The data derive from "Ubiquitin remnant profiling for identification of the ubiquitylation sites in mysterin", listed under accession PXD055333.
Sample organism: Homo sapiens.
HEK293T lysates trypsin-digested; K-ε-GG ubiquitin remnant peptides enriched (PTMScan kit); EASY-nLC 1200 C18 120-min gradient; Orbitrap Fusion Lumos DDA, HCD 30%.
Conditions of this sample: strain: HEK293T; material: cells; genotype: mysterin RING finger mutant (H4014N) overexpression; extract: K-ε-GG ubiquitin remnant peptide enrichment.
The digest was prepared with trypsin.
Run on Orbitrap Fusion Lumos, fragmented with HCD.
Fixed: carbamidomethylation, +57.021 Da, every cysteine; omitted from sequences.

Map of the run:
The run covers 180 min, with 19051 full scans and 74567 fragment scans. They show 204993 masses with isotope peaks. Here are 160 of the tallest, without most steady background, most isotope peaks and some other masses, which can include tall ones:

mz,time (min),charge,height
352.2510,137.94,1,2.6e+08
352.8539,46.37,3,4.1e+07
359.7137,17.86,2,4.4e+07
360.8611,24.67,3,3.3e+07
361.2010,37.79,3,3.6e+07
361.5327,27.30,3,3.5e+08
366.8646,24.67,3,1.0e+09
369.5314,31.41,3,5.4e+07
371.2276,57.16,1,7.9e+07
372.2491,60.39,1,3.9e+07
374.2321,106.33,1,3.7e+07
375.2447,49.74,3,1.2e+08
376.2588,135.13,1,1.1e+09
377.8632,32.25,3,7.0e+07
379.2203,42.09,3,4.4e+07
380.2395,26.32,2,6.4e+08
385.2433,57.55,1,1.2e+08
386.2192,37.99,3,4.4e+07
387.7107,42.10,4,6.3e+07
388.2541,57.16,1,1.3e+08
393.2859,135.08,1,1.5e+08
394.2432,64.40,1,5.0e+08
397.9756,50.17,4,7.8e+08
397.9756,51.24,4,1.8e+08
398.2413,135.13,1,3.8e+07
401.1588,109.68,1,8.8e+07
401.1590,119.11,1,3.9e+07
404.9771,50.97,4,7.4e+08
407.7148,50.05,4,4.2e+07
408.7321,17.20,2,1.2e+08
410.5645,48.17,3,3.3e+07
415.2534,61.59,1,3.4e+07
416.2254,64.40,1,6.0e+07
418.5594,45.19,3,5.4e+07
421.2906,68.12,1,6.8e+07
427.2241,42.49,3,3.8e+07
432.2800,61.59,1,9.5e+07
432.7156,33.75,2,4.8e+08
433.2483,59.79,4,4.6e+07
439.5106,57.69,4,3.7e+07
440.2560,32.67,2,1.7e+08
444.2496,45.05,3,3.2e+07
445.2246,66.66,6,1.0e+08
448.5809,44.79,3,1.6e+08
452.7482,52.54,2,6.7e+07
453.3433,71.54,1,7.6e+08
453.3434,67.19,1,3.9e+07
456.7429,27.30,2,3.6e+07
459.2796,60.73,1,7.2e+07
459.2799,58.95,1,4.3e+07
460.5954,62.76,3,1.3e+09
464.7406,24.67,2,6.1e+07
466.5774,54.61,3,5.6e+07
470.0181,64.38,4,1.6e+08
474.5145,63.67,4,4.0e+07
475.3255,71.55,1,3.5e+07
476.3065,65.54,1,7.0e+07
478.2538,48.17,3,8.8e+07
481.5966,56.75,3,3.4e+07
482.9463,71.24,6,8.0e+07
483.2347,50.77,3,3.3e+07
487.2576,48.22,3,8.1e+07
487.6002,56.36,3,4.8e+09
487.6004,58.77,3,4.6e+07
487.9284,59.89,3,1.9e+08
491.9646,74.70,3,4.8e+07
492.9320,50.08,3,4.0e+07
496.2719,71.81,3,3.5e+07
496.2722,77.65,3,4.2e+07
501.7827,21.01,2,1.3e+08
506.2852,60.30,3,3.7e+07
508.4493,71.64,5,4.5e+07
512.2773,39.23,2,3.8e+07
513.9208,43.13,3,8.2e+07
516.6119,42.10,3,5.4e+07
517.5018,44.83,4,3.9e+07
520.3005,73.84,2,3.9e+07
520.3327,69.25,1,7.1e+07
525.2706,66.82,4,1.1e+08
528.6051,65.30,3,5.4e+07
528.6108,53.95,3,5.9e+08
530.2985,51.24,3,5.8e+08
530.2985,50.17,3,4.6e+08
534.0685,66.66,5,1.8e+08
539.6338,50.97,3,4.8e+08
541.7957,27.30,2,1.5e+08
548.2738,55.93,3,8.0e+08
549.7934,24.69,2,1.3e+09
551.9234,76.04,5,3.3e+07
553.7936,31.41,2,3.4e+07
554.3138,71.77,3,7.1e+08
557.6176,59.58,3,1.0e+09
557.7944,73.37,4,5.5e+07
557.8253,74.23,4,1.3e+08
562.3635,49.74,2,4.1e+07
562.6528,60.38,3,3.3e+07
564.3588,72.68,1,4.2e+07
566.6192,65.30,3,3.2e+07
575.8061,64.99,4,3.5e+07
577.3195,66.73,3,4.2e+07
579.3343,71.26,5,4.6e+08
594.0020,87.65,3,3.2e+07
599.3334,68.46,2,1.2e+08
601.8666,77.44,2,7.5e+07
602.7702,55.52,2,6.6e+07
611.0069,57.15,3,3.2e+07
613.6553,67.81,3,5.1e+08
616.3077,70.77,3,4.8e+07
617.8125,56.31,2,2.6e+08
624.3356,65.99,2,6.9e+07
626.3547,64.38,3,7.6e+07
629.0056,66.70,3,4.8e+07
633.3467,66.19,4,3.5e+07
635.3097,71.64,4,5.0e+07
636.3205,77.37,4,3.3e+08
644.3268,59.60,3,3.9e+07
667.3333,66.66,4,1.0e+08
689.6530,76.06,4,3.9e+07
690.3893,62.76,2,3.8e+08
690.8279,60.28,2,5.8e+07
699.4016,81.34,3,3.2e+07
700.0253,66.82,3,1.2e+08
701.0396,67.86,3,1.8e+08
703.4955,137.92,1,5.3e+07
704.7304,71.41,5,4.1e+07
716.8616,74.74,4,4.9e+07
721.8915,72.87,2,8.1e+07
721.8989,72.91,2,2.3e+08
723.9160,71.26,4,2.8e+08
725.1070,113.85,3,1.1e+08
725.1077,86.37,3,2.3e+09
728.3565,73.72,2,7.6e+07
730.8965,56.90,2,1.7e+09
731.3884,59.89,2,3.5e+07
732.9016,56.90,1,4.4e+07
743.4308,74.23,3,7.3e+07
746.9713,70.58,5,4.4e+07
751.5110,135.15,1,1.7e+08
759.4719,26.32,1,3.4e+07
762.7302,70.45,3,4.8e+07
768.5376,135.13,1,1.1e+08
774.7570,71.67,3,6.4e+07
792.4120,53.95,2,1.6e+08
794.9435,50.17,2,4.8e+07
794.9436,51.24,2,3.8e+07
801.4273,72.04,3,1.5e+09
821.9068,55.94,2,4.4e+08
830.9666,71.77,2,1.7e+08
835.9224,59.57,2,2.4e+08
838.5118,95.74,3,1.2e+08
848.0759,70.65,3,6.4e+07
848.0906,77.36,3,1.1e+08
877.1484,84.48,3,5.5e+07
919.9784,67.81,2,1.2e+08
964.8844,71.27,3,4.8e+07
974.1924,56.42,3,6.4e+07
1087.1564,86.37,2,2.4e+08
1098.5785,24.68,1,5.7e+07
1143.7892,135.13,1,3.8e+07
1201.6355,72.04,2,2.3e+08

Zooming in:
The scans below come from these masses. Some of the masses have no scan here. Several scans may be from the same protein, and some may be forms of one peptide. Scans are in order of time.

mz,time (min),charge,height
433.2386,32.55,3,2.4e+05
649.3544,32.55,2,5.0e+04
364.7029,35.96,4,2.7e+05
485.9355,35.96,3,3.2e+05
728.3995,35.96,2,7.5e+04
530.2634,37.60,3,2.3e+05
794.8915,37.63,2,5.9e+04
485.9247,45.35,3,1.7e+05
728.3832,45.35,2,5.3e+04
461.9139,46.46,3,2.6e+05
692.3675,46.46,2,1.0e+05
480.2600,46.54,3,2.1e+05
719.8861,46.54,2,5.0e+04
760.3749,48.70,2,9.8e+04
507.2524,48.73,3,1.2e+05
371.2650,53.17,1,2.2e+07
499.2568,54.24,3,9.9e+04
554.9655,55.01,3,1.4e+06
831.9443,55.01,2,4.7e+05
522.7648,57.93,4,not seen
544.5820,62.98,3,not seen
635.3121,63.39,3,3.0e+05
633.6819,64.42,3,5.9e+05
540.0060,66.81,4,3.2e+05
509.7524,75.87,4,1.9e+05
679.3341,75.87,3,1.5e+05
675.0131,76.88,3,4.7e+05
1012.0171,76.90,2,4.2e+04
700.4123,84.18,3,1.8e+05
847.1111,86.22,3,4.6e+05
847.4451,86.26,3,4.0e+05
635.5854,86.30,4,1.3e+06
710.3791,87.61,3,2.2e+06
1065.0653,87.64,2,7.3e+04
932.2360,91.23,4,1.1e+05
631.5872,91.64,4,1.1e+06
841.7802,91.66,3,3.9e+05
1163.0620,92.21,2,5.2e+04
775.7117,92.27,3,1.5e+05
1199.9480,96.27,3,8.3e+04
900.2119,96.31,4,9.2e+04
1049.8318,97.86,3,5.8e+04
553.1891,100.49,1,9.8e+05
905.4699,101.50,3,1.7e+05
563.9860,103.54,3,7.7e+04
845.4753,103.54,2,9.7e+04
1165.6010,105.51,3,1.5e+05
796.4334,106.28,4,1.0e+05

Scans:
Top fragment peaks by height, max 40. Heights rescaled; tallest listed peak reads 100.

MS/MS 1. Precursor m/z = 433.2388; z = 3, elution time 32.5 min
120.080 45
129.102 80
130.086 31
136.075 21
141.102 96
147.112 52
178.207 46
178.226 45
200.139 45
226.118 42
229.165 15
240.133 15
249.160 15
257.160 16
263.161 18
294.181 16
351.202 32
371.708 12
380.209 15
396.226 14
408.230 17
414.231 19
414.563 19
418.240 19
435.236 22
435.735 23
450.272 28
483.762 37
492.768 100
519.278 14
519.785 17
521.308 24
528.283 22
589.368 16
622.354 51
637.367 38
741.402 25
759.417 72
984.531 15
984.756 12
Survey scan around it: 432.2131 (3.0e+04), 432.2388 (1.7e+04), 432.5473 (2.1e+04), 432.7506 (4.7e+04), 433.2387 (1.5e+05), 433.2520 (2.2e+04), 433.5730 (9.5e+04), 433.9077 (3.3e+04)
Assignment: K(gg)APQHTAVGFK, 99%
From: 26S proteasome non-ATPase regulatory subunit 3 (PSMD3, O43242)
Peak annotations: 120.08 = imm(F), 129.10 = y1-H2O, 130.09 = y1-NH3, 147.11 = y1, 226.12 = int. PQ, 294.18 = y2, 351.20 = y3, 380.21 = y7²⁺, 435.24 = y8-H2O²⁺, 435.74 = y8-H2O²⁺ M+1, 450.27 = y4, 483.76 = y9-H2O²⁺, 492.77 = y9²⁺, 519.28 = y10-H2O²⁺, 521.31 = y5, 528.28 = y10²⁺, 622.35 = y6, 741.40 = y7-H2O, 759.42 = y7, 984.53 = y9

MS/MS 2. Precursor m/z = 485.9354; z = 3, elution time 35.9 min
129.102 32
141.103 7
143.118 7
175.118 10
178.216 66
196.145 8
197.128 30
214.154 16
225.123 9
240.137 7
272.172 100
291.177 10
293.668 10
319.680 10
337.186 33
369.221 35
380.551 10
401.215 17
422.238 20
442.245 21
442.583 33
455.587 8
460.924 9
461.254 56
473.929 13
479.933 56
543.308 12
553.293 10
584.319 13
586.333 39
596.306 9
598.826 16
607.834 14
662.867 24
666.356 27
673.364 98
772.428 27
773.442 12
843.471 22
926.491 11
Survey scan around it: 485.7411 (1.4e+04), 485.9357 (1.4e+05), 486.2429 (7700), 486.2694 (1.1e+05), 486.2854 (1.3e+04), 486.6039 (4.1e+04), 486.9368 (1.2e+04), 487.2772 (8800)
Assignment: QLEK(gg)AVSGKEPR, 99%
From: 26S proteasome non-ATPase regulatory subunit 3 (PSMD3, O43242)
Peak annotations: 175.12 = y1, 214.15 = a2, 225.12 = b2-NH3, 272.17 = y2, 293.67 = y5²⁺, 337.19 = y6²⁺, 401.22 = y3, 422.24 = y8²⁺, 479.93 = precursor-H2O³⁺, 543.31 = y9²⁺, 586.33 = y5, 596.31 = b4-NH3, 598.83 = y10-H2O²⁺, 607.83 = y10²⁺, 666.36 = b5-H2O, 673.36 = y6, 772.43 = y7, 843.47 = y8

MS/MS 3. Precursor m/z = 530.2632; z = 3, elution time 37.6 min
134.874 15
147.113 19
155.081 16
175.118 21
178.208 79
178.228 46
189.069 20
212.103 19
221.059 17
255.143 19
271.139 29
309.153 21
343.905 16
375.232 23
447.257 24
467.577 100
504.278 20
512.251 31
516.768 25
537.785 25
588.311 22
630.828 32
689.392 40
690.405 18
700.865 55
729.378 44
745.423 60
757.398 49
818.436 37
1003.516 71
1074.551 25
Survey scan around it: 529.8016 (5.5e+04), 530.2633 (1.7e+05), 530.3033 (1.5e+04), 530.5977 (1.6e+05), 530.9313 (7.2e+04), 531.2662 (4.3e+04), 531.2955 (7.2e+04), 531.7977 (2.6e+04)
Assignment: MGPGATAGGAEK(gg)SNVK, 99%
From: Ras-related protein Rab-1A (RAB1A, P62820)
Peak annotations: 147.11 = y1, 189.07 = b2, 212.10 = int. GPG, 447.26 = y4, 467.58 = y14³⁺, 537.79 = y10²⁺, 588.31 = y11²⁺, 689.39 = y5, 700.87 = y14²⁺, 729.38 = y15²⁺, 818.44 = y6, 1003.52 = y9, 1074.55 = y10

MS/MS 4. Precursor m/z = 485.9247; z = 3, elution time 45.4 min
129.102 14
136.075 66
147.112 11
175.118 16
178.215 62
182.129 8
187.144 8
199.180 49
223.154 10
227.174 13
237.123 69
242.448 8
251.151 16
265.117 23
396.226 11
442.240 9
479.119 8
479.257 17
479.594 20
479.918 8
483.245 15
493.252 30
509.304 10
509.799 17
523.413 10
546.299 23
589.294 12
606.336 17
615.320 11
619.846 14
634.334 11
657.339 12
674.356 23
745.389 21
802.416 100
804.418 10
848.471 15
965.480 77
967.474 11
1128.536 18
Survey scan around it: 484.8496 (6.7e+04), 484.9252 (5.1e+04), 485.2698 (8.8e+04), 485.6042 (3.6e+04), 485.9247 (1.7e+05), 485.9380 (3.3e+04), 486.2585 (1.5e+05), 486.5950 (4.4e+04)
Assignment: ILTYYGAQK(gg)ER, 99%
From: Helicase SRCAP (SRCAP, Q6ZRS2)
Peak annotations: 136.08 = imm(Y), 175.12 = y1, 199.18 = a2, 227.17 = b2, 237.12 = int. TY-CO, 265.12 = int. TY, 442.24 = int. AQK(gg), 479.92 = precursor-H2O³⁺, 483.25 = y7²⁺, 546.30 = y3, 657.34 = y4-NH3, 674.36 = y4, 745.39 = y5, 802.42 = y6, 965.48 = y7, 1128.54 = y8

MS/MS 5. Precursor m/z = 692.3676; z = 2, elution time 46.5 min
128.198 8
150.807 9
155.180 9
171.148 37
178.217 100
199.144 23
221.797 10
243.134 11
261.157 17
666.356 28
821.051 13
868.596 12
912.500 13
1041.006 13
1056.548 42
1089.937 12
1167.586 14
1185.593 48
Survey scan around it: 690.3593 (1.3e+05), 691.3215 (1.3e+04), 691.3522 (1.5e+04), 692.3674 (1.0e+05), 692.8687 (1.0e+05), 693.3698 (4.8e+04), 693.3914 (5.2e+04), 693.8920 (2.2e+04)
Assignment: VVEGSFVYK(gg)GGK, 85% or VVEGSFVYKGGK(gg), 5%
Positional isomers that this scan does not fully resolve.
From: Rab GDP dissociation inhibitor alpha (GDI1, P31150)
Peak annotations, taking the likeliest candidate: 171.15 = a2, 199.14 = b2, 261.16 = y3, 666.36 = y5, 912.50 = y7, 1056.55 = y9, 1167.59 = y10-H2O, 1185.59 = y10

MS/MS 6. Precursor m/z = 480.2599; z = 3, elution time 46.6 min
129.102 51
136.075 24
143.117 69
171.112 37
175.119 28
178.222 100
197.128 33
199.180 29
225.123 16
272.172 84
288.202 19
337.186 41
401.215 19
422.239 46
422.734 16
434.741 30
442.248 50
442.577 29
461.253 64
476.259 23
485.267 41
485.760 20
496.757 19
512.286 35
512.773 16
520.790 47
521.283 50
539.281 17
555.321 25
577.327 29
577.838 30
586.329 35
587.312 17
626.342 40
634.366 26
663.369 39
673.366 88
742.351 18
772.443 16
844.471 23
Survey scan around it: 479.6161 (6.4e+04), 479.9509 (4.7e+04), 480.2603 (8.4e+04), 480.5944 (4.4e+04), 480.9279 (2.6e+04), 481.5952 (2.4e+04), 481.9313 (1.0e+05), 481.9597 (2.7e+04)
Against scan 2, this peptide measures about 17.03 Da lighter. Recurring here: that scan's y1, y2, y3, y5, y6, y6²⁺, y7 and y8²⁺.
Assignment: (pyro)-QLEK(gg)AVSGKEPR, 99%
From: 26S proteasome non-ATPase regulatory subunit 3 (PSMD3, O43242)
Peak annotations: 175.12 = y1, 197.13 = a2, 225.12 = b2, 272.17 = y2, 337.19 = y6²⁺, 401.22 = y3, 422.24 = y8²⁺, 512.29 = y4-NH3, 586.33 = y5, 673.37 = y6, 772.44 = y7

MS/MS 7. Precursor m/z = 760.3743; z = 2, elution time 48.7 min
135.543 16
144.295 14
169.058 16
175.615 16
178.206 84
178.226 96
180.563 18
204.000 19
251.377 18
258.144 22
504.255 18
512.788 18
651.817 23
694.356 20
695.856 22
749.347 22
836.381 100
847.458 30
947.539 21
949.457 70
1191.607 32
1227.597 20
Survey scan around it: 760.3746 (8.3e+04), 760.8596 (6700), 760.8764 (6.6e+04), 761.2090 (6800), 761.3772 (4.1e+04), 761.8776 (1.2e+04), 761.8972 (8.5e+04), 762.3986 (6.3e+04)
Assignment: EAQK(gg)ISDDLMQK, 90%
From: 26S proteasome non-ATPase regulatory subunit 3 (PSMD3, O43242)
Peak annotations: 258.14 = y2-NH3, 651.82 = y10-NH3²⁺, 695.86 = y11²⁺, 749.35 = y6, 836.38 = y7, 949.46 = y8, 1191.61 = y9

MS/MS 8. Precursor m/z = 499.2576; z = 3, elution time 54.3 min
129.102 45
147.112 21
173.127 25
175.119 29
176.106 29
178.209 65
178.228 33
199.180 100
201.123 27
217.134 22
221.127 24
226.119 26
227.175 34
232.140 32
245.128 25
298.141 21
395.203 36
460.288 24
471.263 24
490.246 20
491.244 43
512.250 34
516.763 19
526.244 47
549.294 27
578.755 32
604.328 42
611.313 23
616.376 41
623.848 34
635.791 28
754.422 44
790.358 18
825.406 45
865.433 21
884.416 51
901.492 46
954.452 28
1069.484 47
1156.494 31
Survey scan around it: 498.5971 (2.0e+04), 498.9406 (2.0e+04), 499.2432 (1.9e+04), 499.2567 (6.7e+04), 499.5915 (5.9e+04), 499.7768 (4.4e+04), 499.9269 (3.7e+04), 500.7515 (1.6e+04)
Assignment: IILSDEGK(gg)MYGR, 99%
From: Transcriptional enhancer factor TEF-3 (TEAD4, Q15561) (or a close relative)
Peak annotations: 175.12 = y1, 199.18 = a2, 227.18 = b2, 232.14 = y2, 395.20 = y3, 526.24 = y4, 578.76 = y9²⁺, 825.41 = y6, 954.45 = y7, 1156.49 = y9

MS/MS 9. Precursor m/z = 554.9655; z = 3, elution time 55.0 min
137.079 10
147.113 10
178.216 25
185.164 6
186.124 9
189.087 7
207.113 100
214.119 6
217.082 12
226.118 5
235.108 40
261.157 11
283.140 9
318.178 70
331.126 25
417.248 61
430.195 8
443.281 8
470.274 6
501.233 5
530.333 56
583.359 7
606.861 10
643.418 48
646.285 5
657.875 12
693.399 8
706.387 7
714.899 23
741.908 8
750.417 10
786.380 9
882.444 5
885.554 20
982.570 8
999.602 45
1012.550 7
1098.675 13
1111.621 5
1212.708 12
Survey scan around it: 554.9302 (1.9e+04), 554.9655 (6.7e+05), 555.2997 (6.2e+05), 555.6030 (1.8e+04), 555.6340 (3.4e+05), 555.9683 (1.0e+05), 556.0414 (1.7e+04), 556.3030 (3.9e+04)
Assignment: YASENVNK(gg)LLVGNK, 99%
From: Ras-related protein Rab-1A (RAB1A, P62820) (or a close relative)
Peak annotations: 147.11 = y1, 186.12 = int. NV-CO, 189.09 = int. SE-CO, 207.11 = a2, 214.12 = int. NV, 217.08 = int. SE, 235.11 = b2, 261.16 = y2, 318.18 = y3, 331.13 = int. SEN, 417.25 = y4, 430.20 = int. SENV, 443.28 = y7²⁺, 470.27 = int. NK(gg)L, 530.33 = y5, 583.36 = int. NK(gg)LL, 606.86 = y10²⁺, 643.42 = y6, 646.29 = b6-H2O, 706.39 = y12-NH3²⁺, 714.90 = y12²⁺, 741.91 = y13-NH3²⁺, 750.42 = y13²⁺, 885.55 = y7, 982.57 = y8-NH3, 999.60 = y8, 1098.68 = y9, 1212.71 = y10

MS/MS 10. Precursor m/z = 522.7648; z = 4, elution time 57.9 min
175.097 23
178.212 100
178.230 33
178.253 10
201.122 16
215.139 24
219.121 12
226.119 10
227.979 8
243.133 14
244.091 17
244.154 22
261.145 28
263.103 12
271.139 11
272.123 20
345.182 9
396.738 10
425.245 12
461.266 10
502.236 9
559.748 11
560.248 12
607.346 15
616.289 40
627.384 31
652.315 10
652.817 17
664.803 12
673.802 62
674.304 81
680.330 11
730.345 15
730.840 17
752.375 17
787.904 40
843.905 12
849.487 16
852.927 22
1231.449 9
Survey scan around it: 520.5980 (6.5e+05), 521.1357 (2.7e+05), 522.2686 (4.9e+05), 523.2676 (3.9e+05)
Assignment: DGVIEASINHEK(gg)GYVQSK, 85% or DGVIEASINHEKGYVQSK(gg), 5%
Positional isomers that this scan does not fully resolve.
From: 26S proteasome non-ATPase regulatory subunit 3 (PSMD3, O43242)
Peak annotations, taking the likeliest candidate: 272.12 = b3, 345.18 = y3-NH3, 461.27 = y4, 652.32 = y10²⁺, 752.38 = y12²⁺, 787.90 = y13²⁺, 843.91 = y14-NH3²⁺

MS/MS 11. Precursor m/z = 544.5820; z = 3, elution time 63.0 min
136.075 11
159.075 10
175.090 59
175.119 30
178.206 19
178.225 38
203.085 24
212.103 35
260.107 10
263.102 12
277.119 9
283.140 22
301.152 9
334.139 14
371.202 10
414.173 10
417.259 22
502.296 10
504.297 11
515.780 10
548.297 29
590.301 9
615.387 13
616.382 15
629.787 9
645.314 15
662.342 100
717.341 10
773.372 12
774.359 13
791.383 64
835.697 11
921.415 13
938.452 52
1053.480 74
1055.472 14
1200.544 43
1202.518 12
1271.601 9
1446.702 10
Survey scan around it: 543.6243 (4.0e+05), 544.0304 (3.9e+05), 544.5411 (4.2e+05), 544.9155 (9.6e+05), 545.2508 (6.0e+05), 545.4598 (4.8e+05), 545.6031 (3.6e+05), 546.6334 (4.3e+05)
Assignment: MAGTAFDFENMK(gg)R, 99%
From: Rab GDP dissociation inhibitor alpha (GDI1, P31150)
Peak annotations: 159.08 = int. GT, 175.09 = a2, 175.12 = y1, 203.09 = b2, 260.11 = b3, 263.10 = int. FD, 277.12 = int. FE, 301.15 = int. AGTA, 334.14 = int. AFD, 417.26 = y2, 548.30 = y3, 645.31 = y4-NH3, 662.34 = y4, 773.37 = y5-H2O, 774.36 = y5-NH3, 791.38 = y5, 921.42 = y6-NH3, 938.45 = y6, 1053.48 = y7, 1200.54 = y8, 1271.60 = y9

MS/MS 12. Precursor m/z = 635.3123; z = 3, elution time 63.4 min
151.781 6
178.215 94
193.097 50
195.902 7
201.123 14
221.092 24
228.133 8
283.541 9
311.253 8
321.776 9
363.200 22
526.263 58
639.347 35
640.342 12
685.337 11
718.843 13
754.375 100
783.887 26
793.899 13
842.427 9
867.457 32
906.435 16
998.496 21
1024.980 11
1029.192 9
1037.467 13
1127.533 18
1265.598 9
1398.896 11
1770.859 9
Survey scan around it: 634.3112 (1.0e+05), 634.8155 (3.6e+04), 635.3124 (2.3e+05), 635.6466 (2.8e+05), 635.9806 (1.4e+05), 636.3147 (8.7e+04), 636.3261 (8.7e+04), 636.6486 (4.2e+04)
Assignment: GYVQSK(gg)EMIDIYSTR, 99%
From: 26S proteasome non-ATPase regulatory subunit 3 (PSMD3, O43242)
Peak annotations: 193.10 = a2, 221.09 = b2, 228.13 = int. VQ, 363.20 = y3, 526.26 = y4, 639.35 = y5, 685.34 = y10²⁺, 754.38 = y6, 783.89 = y12-H2O²⁺, 842.43 = y13²⁺, 867.46 = y7, 906.44 = b7, 998.50 = y8, 1037.47 = b8, 1127.53 = y9, 1265.60 = b10

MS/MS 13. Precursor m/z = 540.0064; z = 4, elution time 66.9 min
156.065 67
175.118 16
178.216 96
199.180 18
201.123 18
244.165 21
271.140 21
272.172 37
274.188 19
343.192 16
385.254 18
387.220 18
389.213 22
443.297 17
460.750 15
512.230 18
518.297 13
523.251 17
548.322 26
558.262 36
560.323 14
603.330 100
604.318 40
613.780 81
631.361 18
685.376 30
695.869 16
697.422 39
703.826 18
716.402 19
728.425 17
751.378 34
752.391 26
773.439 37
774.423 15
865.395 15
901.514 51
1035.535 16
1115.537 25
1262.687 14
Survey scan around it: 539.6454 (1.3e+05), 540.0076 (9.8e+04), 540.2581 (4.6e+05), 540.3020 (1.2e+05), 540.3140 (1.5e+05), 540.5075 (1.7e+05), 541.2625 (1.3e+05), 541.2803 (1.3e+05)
Assignment: K(gg)DVFFYQADDEHYIPR, 99%
From: Tubulin gamma-1 chain (TUBG1, P23258) (or a close relative)
Peak annotations: 175.12 = y1, 272.17 = y2, 343.19 = y5²⁺, 385.25 = y3, 548.32 = y4, 558.26 = y9²⁺, 604.32 = b4, 613.78 = y10-NH3²⁺, 685.38 = y5, 703.83 = y11²⁺, 751.38 = b5

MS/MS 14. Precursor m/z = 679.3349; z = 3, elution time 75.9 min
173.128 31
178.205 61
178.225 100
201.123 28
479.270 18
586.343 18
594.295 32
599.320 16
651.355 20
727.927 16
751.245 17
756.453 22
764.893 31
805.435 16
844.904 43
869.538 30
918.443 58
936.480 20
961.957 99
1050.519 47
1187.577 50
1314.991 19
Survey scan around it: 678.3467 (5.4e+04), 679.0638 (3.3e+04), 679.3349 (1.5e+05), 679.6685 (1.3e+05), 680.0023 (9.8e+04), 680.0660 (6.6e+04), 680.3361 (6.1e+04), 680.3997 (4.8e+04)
Assignment: ISFCLDIHNMSVK(gg)AMR, 99%
From: 26S proteasome non-ATPase regulatory subunit 3 (PSMD3, O43242)
Peak annotations: 173.13 = a2, 201.12 = b2, 594.30 = y9²⁺, 764.89 = y12²⁺, 805.44 = y6, 844.90 = y13²⁺, 918.44 = y14²⁺, 936.48 = y7, 961.96 = y15²⁺, 1050.52 = y8, 1187.58 = y9

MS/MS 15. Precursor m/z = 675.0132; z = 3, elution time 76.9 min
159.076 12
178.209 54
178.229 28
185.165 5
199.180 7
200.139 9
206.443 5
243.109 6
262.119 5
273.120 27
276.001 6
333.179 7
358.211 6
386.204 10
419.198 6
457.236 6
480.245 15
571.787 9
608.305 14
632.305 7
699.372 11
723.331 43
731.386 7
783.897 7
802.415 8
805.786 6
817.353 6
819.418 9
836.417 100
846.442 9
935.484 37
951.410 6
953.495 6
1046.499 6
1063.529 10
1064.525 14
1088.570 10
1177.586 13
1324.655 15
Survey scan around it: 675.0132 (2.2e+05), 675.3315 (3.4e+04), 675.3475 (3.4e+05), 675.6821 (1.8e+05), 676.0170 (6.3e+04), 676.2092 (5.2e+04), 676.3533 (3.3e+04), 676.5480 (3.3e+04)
Assignment: TGNLAK(gg)FNQVLDQFGEK, 99%
From: 26S proteasome non-ATPase regulatory subunit 3 (PSMD3, O43242)
Peak annotations: 159.08 = b2, 243.11 = int. NQ, 262.12 = int. FN, 273.12 = b3, 333.18 = y3, 358.21 = a4, 386.20 = b4, 457.24 = b5, 480.25 = y4, 608.31 = y5, 699.37 = b6, 723.33 = y6, 783.90 = y12²⁺, 819.42 = y13²⁺, 836.42 = y7, 846.44 = b7, 935.48 = y8, 1063.53 = y9, 1177.59 = y10, 1324.66 = y11

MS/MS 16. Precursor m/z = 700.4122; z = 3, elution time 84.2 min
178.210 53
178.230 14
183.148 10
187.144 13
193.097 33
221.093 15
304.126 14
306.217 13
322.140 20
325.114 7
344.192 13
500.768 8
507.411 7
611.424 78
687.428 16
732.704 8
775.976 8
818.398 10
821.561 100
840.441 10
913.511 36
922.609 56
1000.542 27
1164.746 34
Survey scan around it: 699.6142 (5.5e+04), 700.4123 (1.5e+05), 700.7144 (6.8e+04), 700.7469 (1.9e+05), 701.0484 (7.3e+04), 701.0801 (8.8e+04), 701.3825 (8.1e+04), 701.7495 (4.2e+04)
Assignment: GYTLATTQVK(gg)TPIPLLLR, 90%
From: Helicase SRCAP (SRCAP, Q6ZRS2)
Peak annotations: 193.10 = a2, 221.09 = b2, 304.13 = b3-H2O, 306.22 = y5²⁺, 322.14 = b3, 344.19 = int. K(gg)T, 611.42 = y5, 818.40 = b8-H2O, 821.56 = y7, 922.61 = y8, 1164.75 = y9

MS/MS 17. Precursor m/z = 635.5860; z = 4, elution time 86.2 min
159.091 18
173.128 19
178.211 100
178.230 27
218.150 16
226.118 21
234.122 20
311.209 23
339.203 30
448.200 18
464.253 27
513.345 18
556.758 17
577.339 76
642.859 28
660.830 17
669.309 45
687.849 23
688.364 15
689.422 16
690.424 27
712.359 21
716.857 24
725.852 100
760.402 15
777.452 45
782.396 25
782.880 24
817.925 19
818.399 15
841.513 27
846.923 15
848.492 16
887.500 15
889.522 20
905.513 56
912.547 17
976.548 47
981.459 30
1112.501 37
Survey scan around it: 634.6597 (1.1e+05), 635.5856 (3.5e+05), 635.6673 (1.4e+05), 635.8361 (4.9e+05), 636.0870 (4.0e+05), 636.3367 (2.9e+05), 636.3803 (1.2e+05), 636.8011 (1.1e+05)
Assignment: FYHSGK(gg)FMPAGLIAGASLLM(ox)VAK, 99%
From: Transmembrane protein 14C (TMEM14C, Q9P0S9)
Peak annotations: 218.15 = y2, 226.12 = int. PAG, 339.20 = int. PAGL, 448.20 = b3, 464.25 = y4, 556.76 = b8²⁺, 577.34 = y5, 669.31 = b11²⁺, 690.42 = y6, 725.85 = b12²⁺, 777.45 = y7, 782.40 = b13²⁺, 841.51 = y9-CH4SO, 848.49 = y8, 887.50 = y9-H2O, 905.51 = y9, 912.55 = y10-CH4SO, 976.55 = y10, 981.46 = b7, 1112.50 = b8

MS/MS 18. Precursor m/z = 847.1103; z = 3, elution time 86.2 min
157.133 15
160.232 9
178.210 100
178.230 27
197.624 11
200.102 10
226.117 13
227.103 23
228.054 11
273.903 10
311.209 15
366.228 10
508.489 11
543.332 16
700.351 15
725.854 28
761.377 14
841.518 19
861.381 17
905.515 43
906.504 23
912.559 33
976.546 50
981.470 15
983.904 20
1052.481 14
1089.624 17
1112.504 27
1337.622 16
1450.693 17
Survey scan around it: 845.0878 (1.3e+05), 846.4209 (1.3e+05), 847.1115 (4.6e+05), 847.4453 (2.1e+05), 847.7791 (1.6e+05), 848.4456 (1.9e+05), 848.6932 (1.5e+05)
Same neutral mass as scan 17, in a different charge state and at about the same time. Shared peaks include that scan's b7, b8, b12²⁺, y9 and y10.
Assignment: FYHSGK(gg)FMPAGLIAGASLLM(ox)VAK, 90%
From: Transmembrane protein 14C (TMEM14C, Q9P0S9)
Peak annotations: 200.10 = int. AGA, 226.12 = int. PAG, 725.85 = b12²⁺, 841.52 = y9-CH4SO, 905.52 = y9, 912.56 = y10-CH4SO, 976.55 = y10, 981.47 = b7, 1089.62 = y11, 1112.50 = b8, 1337.62 = b11, 1450.69 = b12

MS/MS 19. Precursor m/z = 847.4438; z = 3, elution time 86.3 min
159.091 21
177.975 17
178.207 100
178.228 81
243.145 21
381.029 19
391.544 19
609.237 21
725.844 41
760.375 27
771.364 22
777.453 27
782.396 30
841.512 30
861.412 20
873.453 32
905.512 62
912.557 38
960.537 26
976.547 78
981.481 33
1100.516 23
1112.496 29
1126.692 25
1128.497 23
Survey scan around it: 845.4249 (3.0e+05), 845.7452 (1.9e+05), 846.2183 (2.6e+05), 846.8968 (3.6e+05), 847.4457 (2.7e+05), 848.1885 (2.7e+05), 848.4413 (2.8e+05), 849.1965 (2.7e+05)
Assignment: FYHSGK(gg)FMPAGLIAGASLLM(ox)VAK isolated at M+1, 60%
From: Transmembrane protein 14C (TMEM14C, Q9P0S9), if the peptide is right
Peak annotations: 725.84 = b12²⁺, 777.45 = y7, 782.40 = b13²⁺, 841.51 = y9-CH4SO, 905.51 = y9, 976.55 = y10, 1112.50 = b8

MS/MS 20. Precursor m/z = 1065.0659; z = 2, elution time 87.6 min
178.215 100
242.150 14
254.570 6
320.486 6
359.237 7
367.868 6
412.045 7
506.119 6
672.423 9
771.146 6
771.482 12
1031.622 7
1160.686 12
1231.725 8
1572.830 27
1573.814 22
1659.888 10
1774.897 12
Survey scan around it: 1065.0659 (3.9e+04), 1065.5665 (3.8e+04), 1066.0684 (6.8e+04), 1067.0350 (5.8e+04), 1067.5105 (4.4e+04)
Assignment: LQLDSPEDAEFIVAK(gg)AIR, 99%
From: 26S proteasome non-ATPase regulatory subunit 3 (PSMD3, O43242)
Peak annotations: 242.15 = b2, 359.24 = y3, 672.42 = y5, 771.48 = y6, 1031.62 = y8, 1160.69 = y9, 1231.73 = y10, 1572.83 = y13, 1659.89 = y14, 1774.90 = y15

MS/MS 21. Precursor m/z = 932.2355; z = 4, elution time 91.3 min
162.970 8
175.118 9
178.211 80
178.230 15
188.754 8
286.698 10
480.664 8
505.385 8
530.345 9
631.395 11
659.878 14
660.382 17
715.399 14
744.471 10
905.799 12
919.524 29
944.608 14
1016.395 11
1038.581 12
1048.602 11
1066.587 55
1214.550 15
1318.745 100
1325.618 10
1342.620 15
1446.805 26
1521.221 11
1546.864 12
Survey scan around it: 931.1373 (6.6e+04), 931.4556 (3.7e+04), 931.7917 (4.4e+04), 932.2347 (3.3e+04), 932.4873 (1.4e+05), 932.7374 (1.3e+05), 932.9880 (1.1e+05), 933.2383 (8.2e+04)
Assignment: KLVQTYSVFPNQDEMSDVVVQPYNSLLTLK(gg)R, 90%
From: Tubulin gamma-1 chain (TUBG1, P23258)
Peak annotations: 175.12 = y1, 530.35 = y3, 631.40 = y4, 659.88 = y10²⁺, 660.38 = y10²⁺ M+1, 715.40 = y11-NH3²⁺, 744.47 = y5, 919.52 = b8, 1066.59 = b9, 1318.75 = y10, 1446.81 = y11

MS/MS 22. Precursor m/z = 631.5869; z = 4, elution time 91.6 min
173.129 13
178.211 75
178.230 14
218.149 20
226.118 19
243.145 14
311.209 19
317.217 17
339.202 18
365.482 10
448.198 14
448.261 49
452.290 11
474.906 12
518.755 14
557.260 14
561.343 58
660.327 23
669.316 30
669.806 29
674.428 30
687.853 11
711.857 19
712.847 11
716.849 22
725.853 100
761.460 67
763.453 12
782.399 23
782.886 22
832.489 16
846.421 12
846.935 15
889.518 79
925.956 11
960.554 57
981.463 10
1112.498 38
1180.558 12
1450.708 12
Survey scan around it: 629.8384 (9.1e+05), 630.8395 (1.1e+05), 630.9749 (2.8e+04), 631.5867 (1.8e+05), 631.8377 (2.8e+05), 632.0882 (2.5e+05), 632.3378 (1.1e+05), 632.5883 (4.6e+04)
Against scan 18, this peptide measures about 15.99 Da lighter. Shared peaks include scan 18's b7, b8, b12 and b12²⁺. Shifted by that mass: that scan's y9 to 889.52, y10 to 960.55.
Assignment: FYHSGK(gg)FMPAGLIAGASLLMVAK, 99%
From: Transmembrane protein 14C (TMEM14C, Q9P0S9)
Peak annotations: 218.15 = y2, 226.12 = int. PAG, 317.22 = y3, 339.20 = int. PAGL, 448.20 = b3, 448.26 = y4, 452.29 = int. PAGLI, 561.34 = y5, 669.32 = b11²⁺, 674.43 = y6, 716.85 = b12-H2O²⁺, 725.85 = b12²⁺, 761.46 = y7, 782.40 = b13²⁺, 832.49 = y8, 846.42 = b15²⁺, 889.52 = y9, 960.55 = y10, 981.46 = b7, 1112.50 = b8, 1450.71 = b12

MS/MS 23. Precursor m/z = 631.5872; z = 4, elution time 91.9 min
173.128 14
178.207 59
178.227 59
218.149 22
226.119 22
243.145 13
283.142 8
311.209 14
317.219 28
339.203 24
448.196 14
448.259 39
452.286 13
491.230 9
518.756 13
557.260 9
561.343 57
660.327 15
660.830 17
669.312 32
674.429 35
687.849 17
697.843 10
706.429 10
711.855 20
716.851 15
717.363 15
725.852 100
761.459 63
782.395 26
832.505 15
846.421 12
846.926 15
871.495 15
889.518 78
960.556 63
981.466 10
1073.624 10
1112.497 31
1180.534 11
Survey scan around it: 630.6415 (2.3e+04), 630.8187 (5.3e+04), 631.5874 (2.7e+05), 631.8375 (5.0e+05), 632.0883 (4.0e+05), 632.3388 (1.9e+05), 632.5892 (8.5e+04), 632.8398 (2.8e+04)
Same precursor as scan 22 and at about the same time. Shared peaks include scan 22's y3, y4, y5, y6, y7, y8, y9 and y10.
Assignment: FYHSGK(gg)FMPAGLIAGASLLMVAK, 99%
From: Transmembrane protein 14C (TMEM14C, Q9P0S9)
Peak annotations: 218.15 = y2, 226.12 = int. PAG, 283.14 = a2, 317.22 = y3, 339.20 = int. PAGL, 448.20 = b3, 448.26 = y4, 452.29 = int. PAGLI, 491.23 = b7²⁺, 561.34 = y5, 669.31 = b11²⁺, 674.43 = y6, 706.43 = y15²⁺, 716.85 = b12-H2O²⁺, 725.85 = b12²⁺, 761.46 = y7, 782.40 = b13²⁺, 832.51 = y8, 846.42 = b15²⁺, 846.93 = b15²⁺ M+1, 871.50 = y9-H2O, 889.52 = y9, 960.56 = y10, 981.47 = b7, 1073.62 = y11, 1112.50 = b8

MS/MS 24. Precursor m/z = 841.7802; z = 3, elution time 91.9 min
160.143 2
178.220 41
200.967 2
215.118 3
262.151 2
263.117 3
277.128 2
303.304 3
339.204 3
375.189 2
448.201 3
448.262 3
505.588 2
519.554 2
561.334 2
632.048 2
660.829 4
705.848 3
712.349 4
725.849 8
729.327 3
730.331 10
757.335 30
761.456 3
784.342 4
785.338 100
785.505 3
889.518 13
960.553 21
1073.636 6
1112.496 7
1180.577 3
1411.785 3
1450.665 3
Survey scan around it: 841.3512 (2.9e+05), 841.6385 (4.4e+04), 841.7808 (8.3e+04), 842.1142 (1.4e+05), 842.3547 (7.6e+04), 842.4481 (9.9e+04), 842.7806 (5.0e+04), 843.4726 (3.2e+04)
The same neutral mass as scan 22, at another charge and at about the same time. Shared peaks include that scan's b3, b8, b12²⁺, y4, y7, y9 and y10.
Assignment: FYHSGK(gg)FMPAGLIAGASLLMVAK, 90%
From: Transmembrane protein 14C (TMEM14C, Q9P0S9)
Peak annotations: 339.20 = int. PAGL, 448.20 = b3, 448.26 = y4, 725.85 = b12²⁺, 761.46 = y7, 889.52 = y9, 960.55 = y10, 1073.64 = y11, 1112.50 = b8

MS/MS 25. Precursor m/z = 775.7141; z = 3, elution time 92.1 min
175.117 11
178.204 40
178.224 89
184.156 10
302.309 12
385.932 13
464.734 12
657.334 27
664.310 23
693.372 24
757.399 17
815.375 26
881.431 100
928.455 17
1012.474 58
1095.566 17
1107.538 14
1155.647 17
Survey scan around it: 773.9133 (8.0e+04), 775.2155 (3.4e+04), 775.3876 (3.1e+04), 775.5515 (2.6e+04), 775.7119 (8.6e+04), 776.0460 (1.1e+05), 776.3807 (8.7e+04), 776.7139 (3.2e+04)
Assignment: VPSTETEALASNLMGMFEK(gg)R, 90%
From: Rab GDP dissociation inhibitor alpha (GDI1, P31150)
Peak annotations: 175.12 = y1, 693.37 = y4, 815.38 = b8, 881.43 = y6, 928.46 = b9, 1012.47 = y7, 1107.54 = y8-H2O

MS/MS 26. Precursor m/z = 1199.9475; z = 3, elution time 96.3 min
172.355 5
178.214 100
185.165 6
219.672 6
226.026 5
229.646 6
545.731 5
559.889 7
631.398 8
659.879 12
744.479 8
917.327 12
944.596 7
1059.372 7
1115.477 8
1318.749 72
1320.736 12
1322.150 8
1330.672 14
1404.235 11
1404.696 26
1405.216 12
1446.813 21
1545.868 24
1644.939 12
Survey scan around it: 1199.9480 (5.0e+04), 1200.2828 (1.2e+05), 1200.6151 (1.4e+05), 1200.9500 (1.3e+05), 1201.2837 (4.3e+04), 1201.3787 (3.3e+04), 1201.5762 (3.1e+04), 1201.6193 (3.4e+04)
Compared with scan 21, this peptide measures about 128.09 Da lighter. Shared peaks include scan 21's y4, y5, y10, y10²⁺ and y11.
Assignment: LVQTYSVFPNQDEMSDVVVQPYNSLLTLK(gg)R, 90%
From: Tubulin gamma-1 chain (TUBG1, P23258)
Peak annotations: 185.17 = a2, 631.40 = y4, 659.88 = y10²⁺, 744.48 = y5, 944.60 = y7, 1318.75 = y10, 1322.15 = y22-NH3²⁺, 1330.67 = y22²⁺, 1446.81 = y11, 1545.87 = y12, 1644.94 = y13

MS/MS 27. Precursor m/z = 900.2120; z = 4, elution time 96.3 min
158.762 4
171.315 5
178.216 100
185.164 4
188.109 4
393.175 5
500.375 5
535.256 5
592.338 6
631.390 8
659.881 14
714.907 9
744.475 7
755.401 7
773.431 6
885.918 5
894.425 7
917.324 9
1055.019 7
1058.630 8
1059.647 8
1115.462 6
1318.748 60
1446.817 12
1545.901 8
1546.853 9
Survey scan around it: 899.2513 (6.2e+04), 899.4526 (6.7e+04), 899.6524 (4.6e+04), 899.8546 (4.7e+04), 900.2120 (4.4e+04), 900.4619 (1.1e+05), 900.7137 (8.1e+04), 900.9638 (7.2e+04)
The same neutral mass as scan 26, in a different charge state and at about the same time. The peaks in common include that scan's y4, y5, y10, y10²⁺, y11 and y12.
Assignment: LVQTYSVFPNQDEMSDVVVQPYNSLLTLK(gg)R, 60%
From: Tubulin gamma-1 chain (TUBG1, P23258), if the peptide is right
Peak annotations: 185.16 = a2, 393.18 = int. QTY, 631.39 = y4, 659.88 = y10²⁺, 714.91 = y11-H2O²⁺, 744.48 = y5, 773.43 = y12²⁺, 1058.63 = y8, 1318.75 = y10, 1446.82 = y11, 1545.90 = y12

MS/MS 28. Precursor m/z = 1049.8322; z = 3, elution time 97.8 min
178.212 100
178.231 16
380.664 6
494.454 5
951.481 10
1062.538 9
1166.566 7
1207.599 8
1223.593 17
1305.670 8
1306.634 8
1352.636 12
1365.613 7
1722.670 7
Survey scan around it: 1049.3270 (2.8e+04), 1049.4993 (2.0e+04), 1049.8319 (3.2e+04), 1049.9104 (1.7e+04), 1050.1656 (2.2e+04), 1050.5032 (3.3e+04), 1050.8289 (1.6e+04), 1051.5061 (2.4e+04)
Assignment: EFK(gg)EWFSNPLTGMIEGSQEYNEGLVK isolated at M+1, 60%
From: Helicase SRCAP (SRCAP, Q6ZRS2), if the peptide is right
Peak annotations: 951.48 = y8, 1166.57 = y10, 1223.59 = y11, 1352.64 = y12

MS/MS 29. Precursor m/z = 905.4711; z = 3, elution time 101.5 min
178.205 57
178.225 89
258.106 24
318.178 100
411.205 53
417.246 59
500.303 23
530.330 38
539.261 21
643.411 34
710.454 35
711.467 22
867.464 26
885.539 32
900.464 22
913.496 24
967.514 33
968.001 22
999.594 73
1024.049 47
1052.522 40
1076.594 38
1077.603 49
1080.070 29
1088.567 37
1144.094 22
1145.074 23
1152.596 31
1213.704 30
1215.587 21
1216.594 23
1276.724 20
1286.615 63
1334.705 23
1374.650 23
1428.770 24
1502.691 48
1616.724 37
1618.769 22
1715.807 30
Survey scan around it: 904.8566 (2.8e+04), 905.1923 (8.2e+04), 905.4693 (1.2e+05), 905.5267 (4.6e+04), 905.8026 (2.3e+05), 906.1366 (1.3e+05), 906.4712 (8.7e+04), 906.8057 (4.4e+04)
Relative to scan 9, this peptide measures about 1051.52 Da heavier. The peaks in common include scan 9's y3, y4, y5, y6, y7 and y8. Moved by the same mass: that scan's b2 to 1286.62 (b10 here).
Assignment: (pyro)-QWLQEIDRYASENVNK(gg)LLVGNK, 99%
From: Ras-related protein Rab-1A (RAB1A, P62820) (or a close relative)
Peak annotations: 318.18 = y3, 411.21 = b3, 417.25 = y4, 500.30 = y8²⁺, 530.33 = y5, 539.26 = b4, 643.41 = y6, 885.54 = y7, 967.51 = y16²⁺, 999.59 = y8, 1024.05 = y17²⁺, 1052.52 = b8, 1080.07 = y18-NH3²⁺, 1088.57 = y18²⁺, 1144.09 = y19-NH3²⁺, 1152.60 = y19²⁺, 1215.59 = b9, 1216.59 = b9 M+1, 1286.62 = b10, 1428.77 = y12, 1502.69 = b12, 1616.72 = b13, 1715.81 = b14

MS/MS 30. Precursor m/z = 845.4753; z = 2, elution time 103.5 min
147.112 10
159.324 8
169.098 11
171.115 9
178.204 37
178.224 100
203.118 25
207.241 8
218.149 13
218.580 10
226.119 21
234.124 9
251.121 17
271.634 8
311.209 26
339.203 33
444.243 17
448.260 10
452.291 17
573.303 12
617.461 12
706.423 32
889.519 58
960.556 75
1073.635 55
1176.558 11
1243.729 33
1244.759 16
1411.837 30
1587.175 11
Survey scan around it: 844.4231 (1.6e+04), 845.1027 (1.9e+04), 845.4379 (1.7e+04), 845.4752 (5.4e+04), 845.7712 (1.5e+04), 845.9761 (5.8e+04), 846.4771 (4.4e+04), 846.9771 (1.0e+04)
Compared with scan 22, this peptide measures about 833.38 Da lighter. Recurring here: that scan's y2, y4, y9 and y10.
Assignment: FMPAGLIAGASLLMVAK, 99%
From: Transmembrane protein 14C (TMEM14C, Q9P0S9)
Peak annotations: 147.11 = y1, 169.10 = int. PA, 171.12 = int. GL, 218.15 = y2, 226.12 = int. PAG, 251.12 = a2, 339.20 = int. PAGL, 448.26 = y4, 706.42 = y15²⁺, 889.52 = y9, 960.56 = y10, 1073.64 = y11, 1243.73 = y13, 1411.84 = y15

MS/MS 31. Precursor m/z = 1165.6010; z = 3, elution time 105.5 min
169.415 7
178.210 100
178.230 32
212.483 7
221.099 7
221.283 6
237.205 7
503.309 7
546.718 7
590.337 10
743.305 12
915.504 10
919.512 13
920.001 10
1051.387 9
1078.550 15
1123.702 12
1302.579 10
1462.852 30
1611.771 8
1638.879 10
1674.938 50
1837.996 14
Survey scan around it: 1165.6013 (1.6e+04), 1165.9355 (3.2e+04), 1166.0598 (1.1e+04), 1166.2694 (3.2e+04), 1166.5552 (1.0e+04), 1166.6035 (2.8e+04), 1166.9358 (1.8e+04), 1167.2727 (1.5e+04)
Assignment: CPEDQLPLDYAK(gg)IYPDPELEVQVLGLPIR, 60%
From: TNF receptor-associated factor 4 (TRAF4, Q9BUZ4), if the peptide is right
Peak annotations: 743.31 = b6, 919.51 = y16²⁺, 1123.70 = y10, 1302.58 = b11, 1462.85 = y13, 1674.94 = y15, 1838.00 = y16

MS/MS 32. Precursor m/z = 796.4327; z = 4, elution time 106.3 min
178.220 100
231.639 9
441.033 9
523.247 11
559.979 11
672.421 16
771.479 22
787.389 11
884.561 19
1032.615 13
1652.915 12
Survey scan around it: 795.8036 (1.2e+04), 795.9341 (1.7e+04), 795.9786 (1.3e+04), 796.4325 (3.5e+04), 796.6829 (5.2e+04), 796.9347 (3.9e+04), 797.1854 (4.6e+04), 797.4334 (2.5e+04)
Assignment: ISLADIAQK(gg)LQLDSPEDAEFIVAK(gg)AIR, 30%
From: 26S proteasome non-ATPase regulatory subunit 3 (PSMD3, O43242), if the peptide is right
Peak annotations: 672.42 = y5, 771.48 = y6, 884.56 = y7

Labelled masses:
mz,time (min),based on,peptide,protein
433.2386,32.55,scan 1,K(gg)APQHTAVGFK,PSMD3
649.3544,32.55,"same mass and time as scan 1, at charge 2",K(gg)APQHTAVGFK,PSMD3
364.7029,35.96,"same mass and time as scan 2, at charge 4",QLEK(gg)AVSGKEPR,PSMD3
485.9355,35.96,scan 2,QLEK(gg)AVSGKEPR,PSMD3
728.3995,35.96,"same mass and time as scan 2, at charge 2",QLEK(gg)AVSGKEPR,PSMD3
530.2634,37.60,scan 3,MGPGATAGGAEK(gg)SNVK,RAB1A
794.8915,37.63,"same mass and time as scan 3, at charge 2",MGPGATAGGAEK(gg)SNVK,RAB1A
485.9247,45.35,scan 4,ILTYYGAQK(gg)ER,SRCAP
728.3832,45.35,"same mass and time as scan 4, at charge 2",ILTYYGAQK(gg)ER,SRCAP
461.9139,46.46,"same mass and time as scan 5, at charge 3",VVEGSFVYK(gg)GGK (site uncertain),GDI1
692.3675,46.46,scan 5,VVEGSFVYK(gg)GGK (site uncertain),GDI1
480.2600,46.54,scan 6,(pyro)-QLEK(gg)AVSGKEPR,PSMD3
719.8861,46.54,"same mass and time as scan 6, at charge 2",(pyro)-QLEK(gg)AVSGKEPR,PSMD3
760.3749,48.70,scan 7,EAQK(gg)ISDDLMQK,PSMD3
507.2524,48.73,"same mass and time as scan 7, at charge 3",EAQK(gg)ISDDLMQK,PSMD3
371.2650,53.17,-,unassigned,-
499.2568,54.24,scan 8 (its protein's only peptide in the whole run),IILSDEGK(gg)MYGR,TEAD4 (or a close relative) (rests on one peptide)
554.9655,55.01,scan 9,YASENVNK(gg)LLVGNK,RAB1A (or a close relative)
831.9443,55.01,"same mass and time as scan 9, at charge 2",YASENVNK(gg)LLVGNK,RAB1A (or a close relative)
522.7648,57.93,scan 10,DGVIEASINHEK(gg)GYVQSK (site uncertain),PSMD3
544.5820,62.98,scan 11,MAGTAFDFENMK(gg)R,GDI1
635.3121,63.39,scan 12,GYVQSK(gg)EMIDIYSTR,PSMD3
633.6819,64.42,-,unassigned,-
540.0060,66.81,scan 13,K(gg)DVFFYQADDEHYIPR,TUBG1 (or a close relative)
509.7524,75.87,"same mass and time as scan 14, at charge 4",ISFCLDIHNMSVK(gg)AMR,PSMD3
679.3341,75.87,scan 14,ISFCLDIHNMSVK(gg)AMR,PSMD3
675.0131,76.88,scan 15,TGNLAK(gg)FNQVLDQFGEK,PSMD3
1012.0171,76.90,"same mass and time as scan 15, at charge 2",TGNLAK(gg)FNQVLDQFGEK,PSMD3
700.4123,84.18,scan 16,GYTLATTQVK(gg)TPIPLLLR,SRCAP
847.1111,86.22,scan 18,FYHSGK(gg)FMPAGLIAGASLLM(ox)VAK,TMEM14C
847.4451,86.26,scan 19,FYHSGK(gg)FMPAGLIAGASLLM(ox)VAK isolated at M+1 (uncertain),"TMEM14C, if the peptide is right"
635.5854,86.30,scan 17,FYHSGK(gg)FMPAGLIAGASLLM(ox)VAK,TMEM14C
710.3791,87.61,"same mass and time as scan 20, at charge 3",LQLDSPEDAEFIVAK(gg)AIR,PSMD3
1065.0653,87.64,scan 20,LQLDSPEDAEFIVAK(gg)AIR,PSMD3
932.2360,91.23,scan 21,KLVQTYSVFPNQDEMSDVVVQPYNSLLTLK(gg)R,TUBG1
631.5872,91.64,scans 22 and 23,FYHSGK(gg)FMPAGLIAGASLLMVAK,TMEM14C
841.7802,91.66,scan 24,FYHSGK(gg)FMPAGLIAGASLLMVAK,TMEM14C
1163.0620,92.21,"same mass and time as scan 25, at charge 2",VPSTETEALASNLMGMFEK(gg)R,GDI1
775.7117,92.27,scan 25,VPSTETEALASNLMGMFEK(gg)R,GDI1
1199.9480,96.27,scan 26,LVQTYSVFPNQDEMSDVVVQPYNSLLTLK(gg)R,TUBG1
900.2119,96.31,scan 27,LVQTYSVFPNQDEMSDVVVQPYNSLLTLK(gg)R (uncertain),"TUBG1, if the peptide is right"
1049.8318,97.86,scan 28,EFK(gg)EWFSNPLTGMIEGSQEYNEGLVK isolated at M+1 (uncertain),"SRCAP, if the peptide is right"
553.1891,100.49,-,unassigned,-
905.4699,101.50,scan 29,(pyro)-QWLQEIDRYASENVNK(gg)LLVGNK,RAB1A (or a close relative)
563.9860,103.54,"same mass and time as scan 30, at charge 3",FMPAGLIAGASLLMVAK,TMEM14C
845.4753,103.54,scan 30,FMPAGLIAGASLLMVAK,TMEM14C
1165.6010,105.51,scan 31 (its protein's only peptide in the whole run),CPEDQLPLDYAK(gg)IYPDPELEVQVLGLPIR (uncertain),"TRAF4, if the peptide is right (rests on one peptide)"
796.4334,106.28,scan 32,ISLADIAQK(gg)LQLDSPEDAEFIVAK(gg)AIR (only a guess),"PSMD3, if the peptide is right"

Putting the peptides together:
- Scans 1, 2, 6, 7, 10, 12, 14, 15 and 20: 8 peptides of 26S proteasome non-ATPase regulatory subunit 3 (PSMD3, O43242). These scans cover residues 81-92, 183-194, 315-325, 369-385, 426-470 and 480-495 of its 534 residues. Scan 32 may belong here too.
- Scans 3, 9 and 29: 3 peptides of Ras-related protein Rab-1A (RAB1A, P62820). These scans cover residues 104-125 and 176-191 of its 205 residues. 2 of the peptides could also come from a close relative.
- Scans 4 and 16: 2 peptides of Helicase SRCAP (SRCAP, Q6ZRS2). These scans cover residues 598-615 and 695-705 of its 3230 residues. Scan 28 may belong here too.
- Scans 5, 11 and 25: 3 peptides of Rab GDP dissociation inhibitor alpha (GDI1, P31150). These scans cover residues 104-115, 119-138 and 424-436 of its 447 residues.
- Scans 13, 21 and 26: 3 peptides of Tubulin gamma-1 chain (TUBG1, P23258). These scans cover residues 48-63 and 164-194 of its 451 residues. 1 of the peptides could also come from a close relative. Scan 27 may belong here too.
- Scans 17, 18, 22, 23, 24 and 30: 2 peptides of Transmembrane protein 14C (TMEM14C, Q9P0S9). These scans cover residues 80-102 of its 112 residues. Scan 19 may belong here too.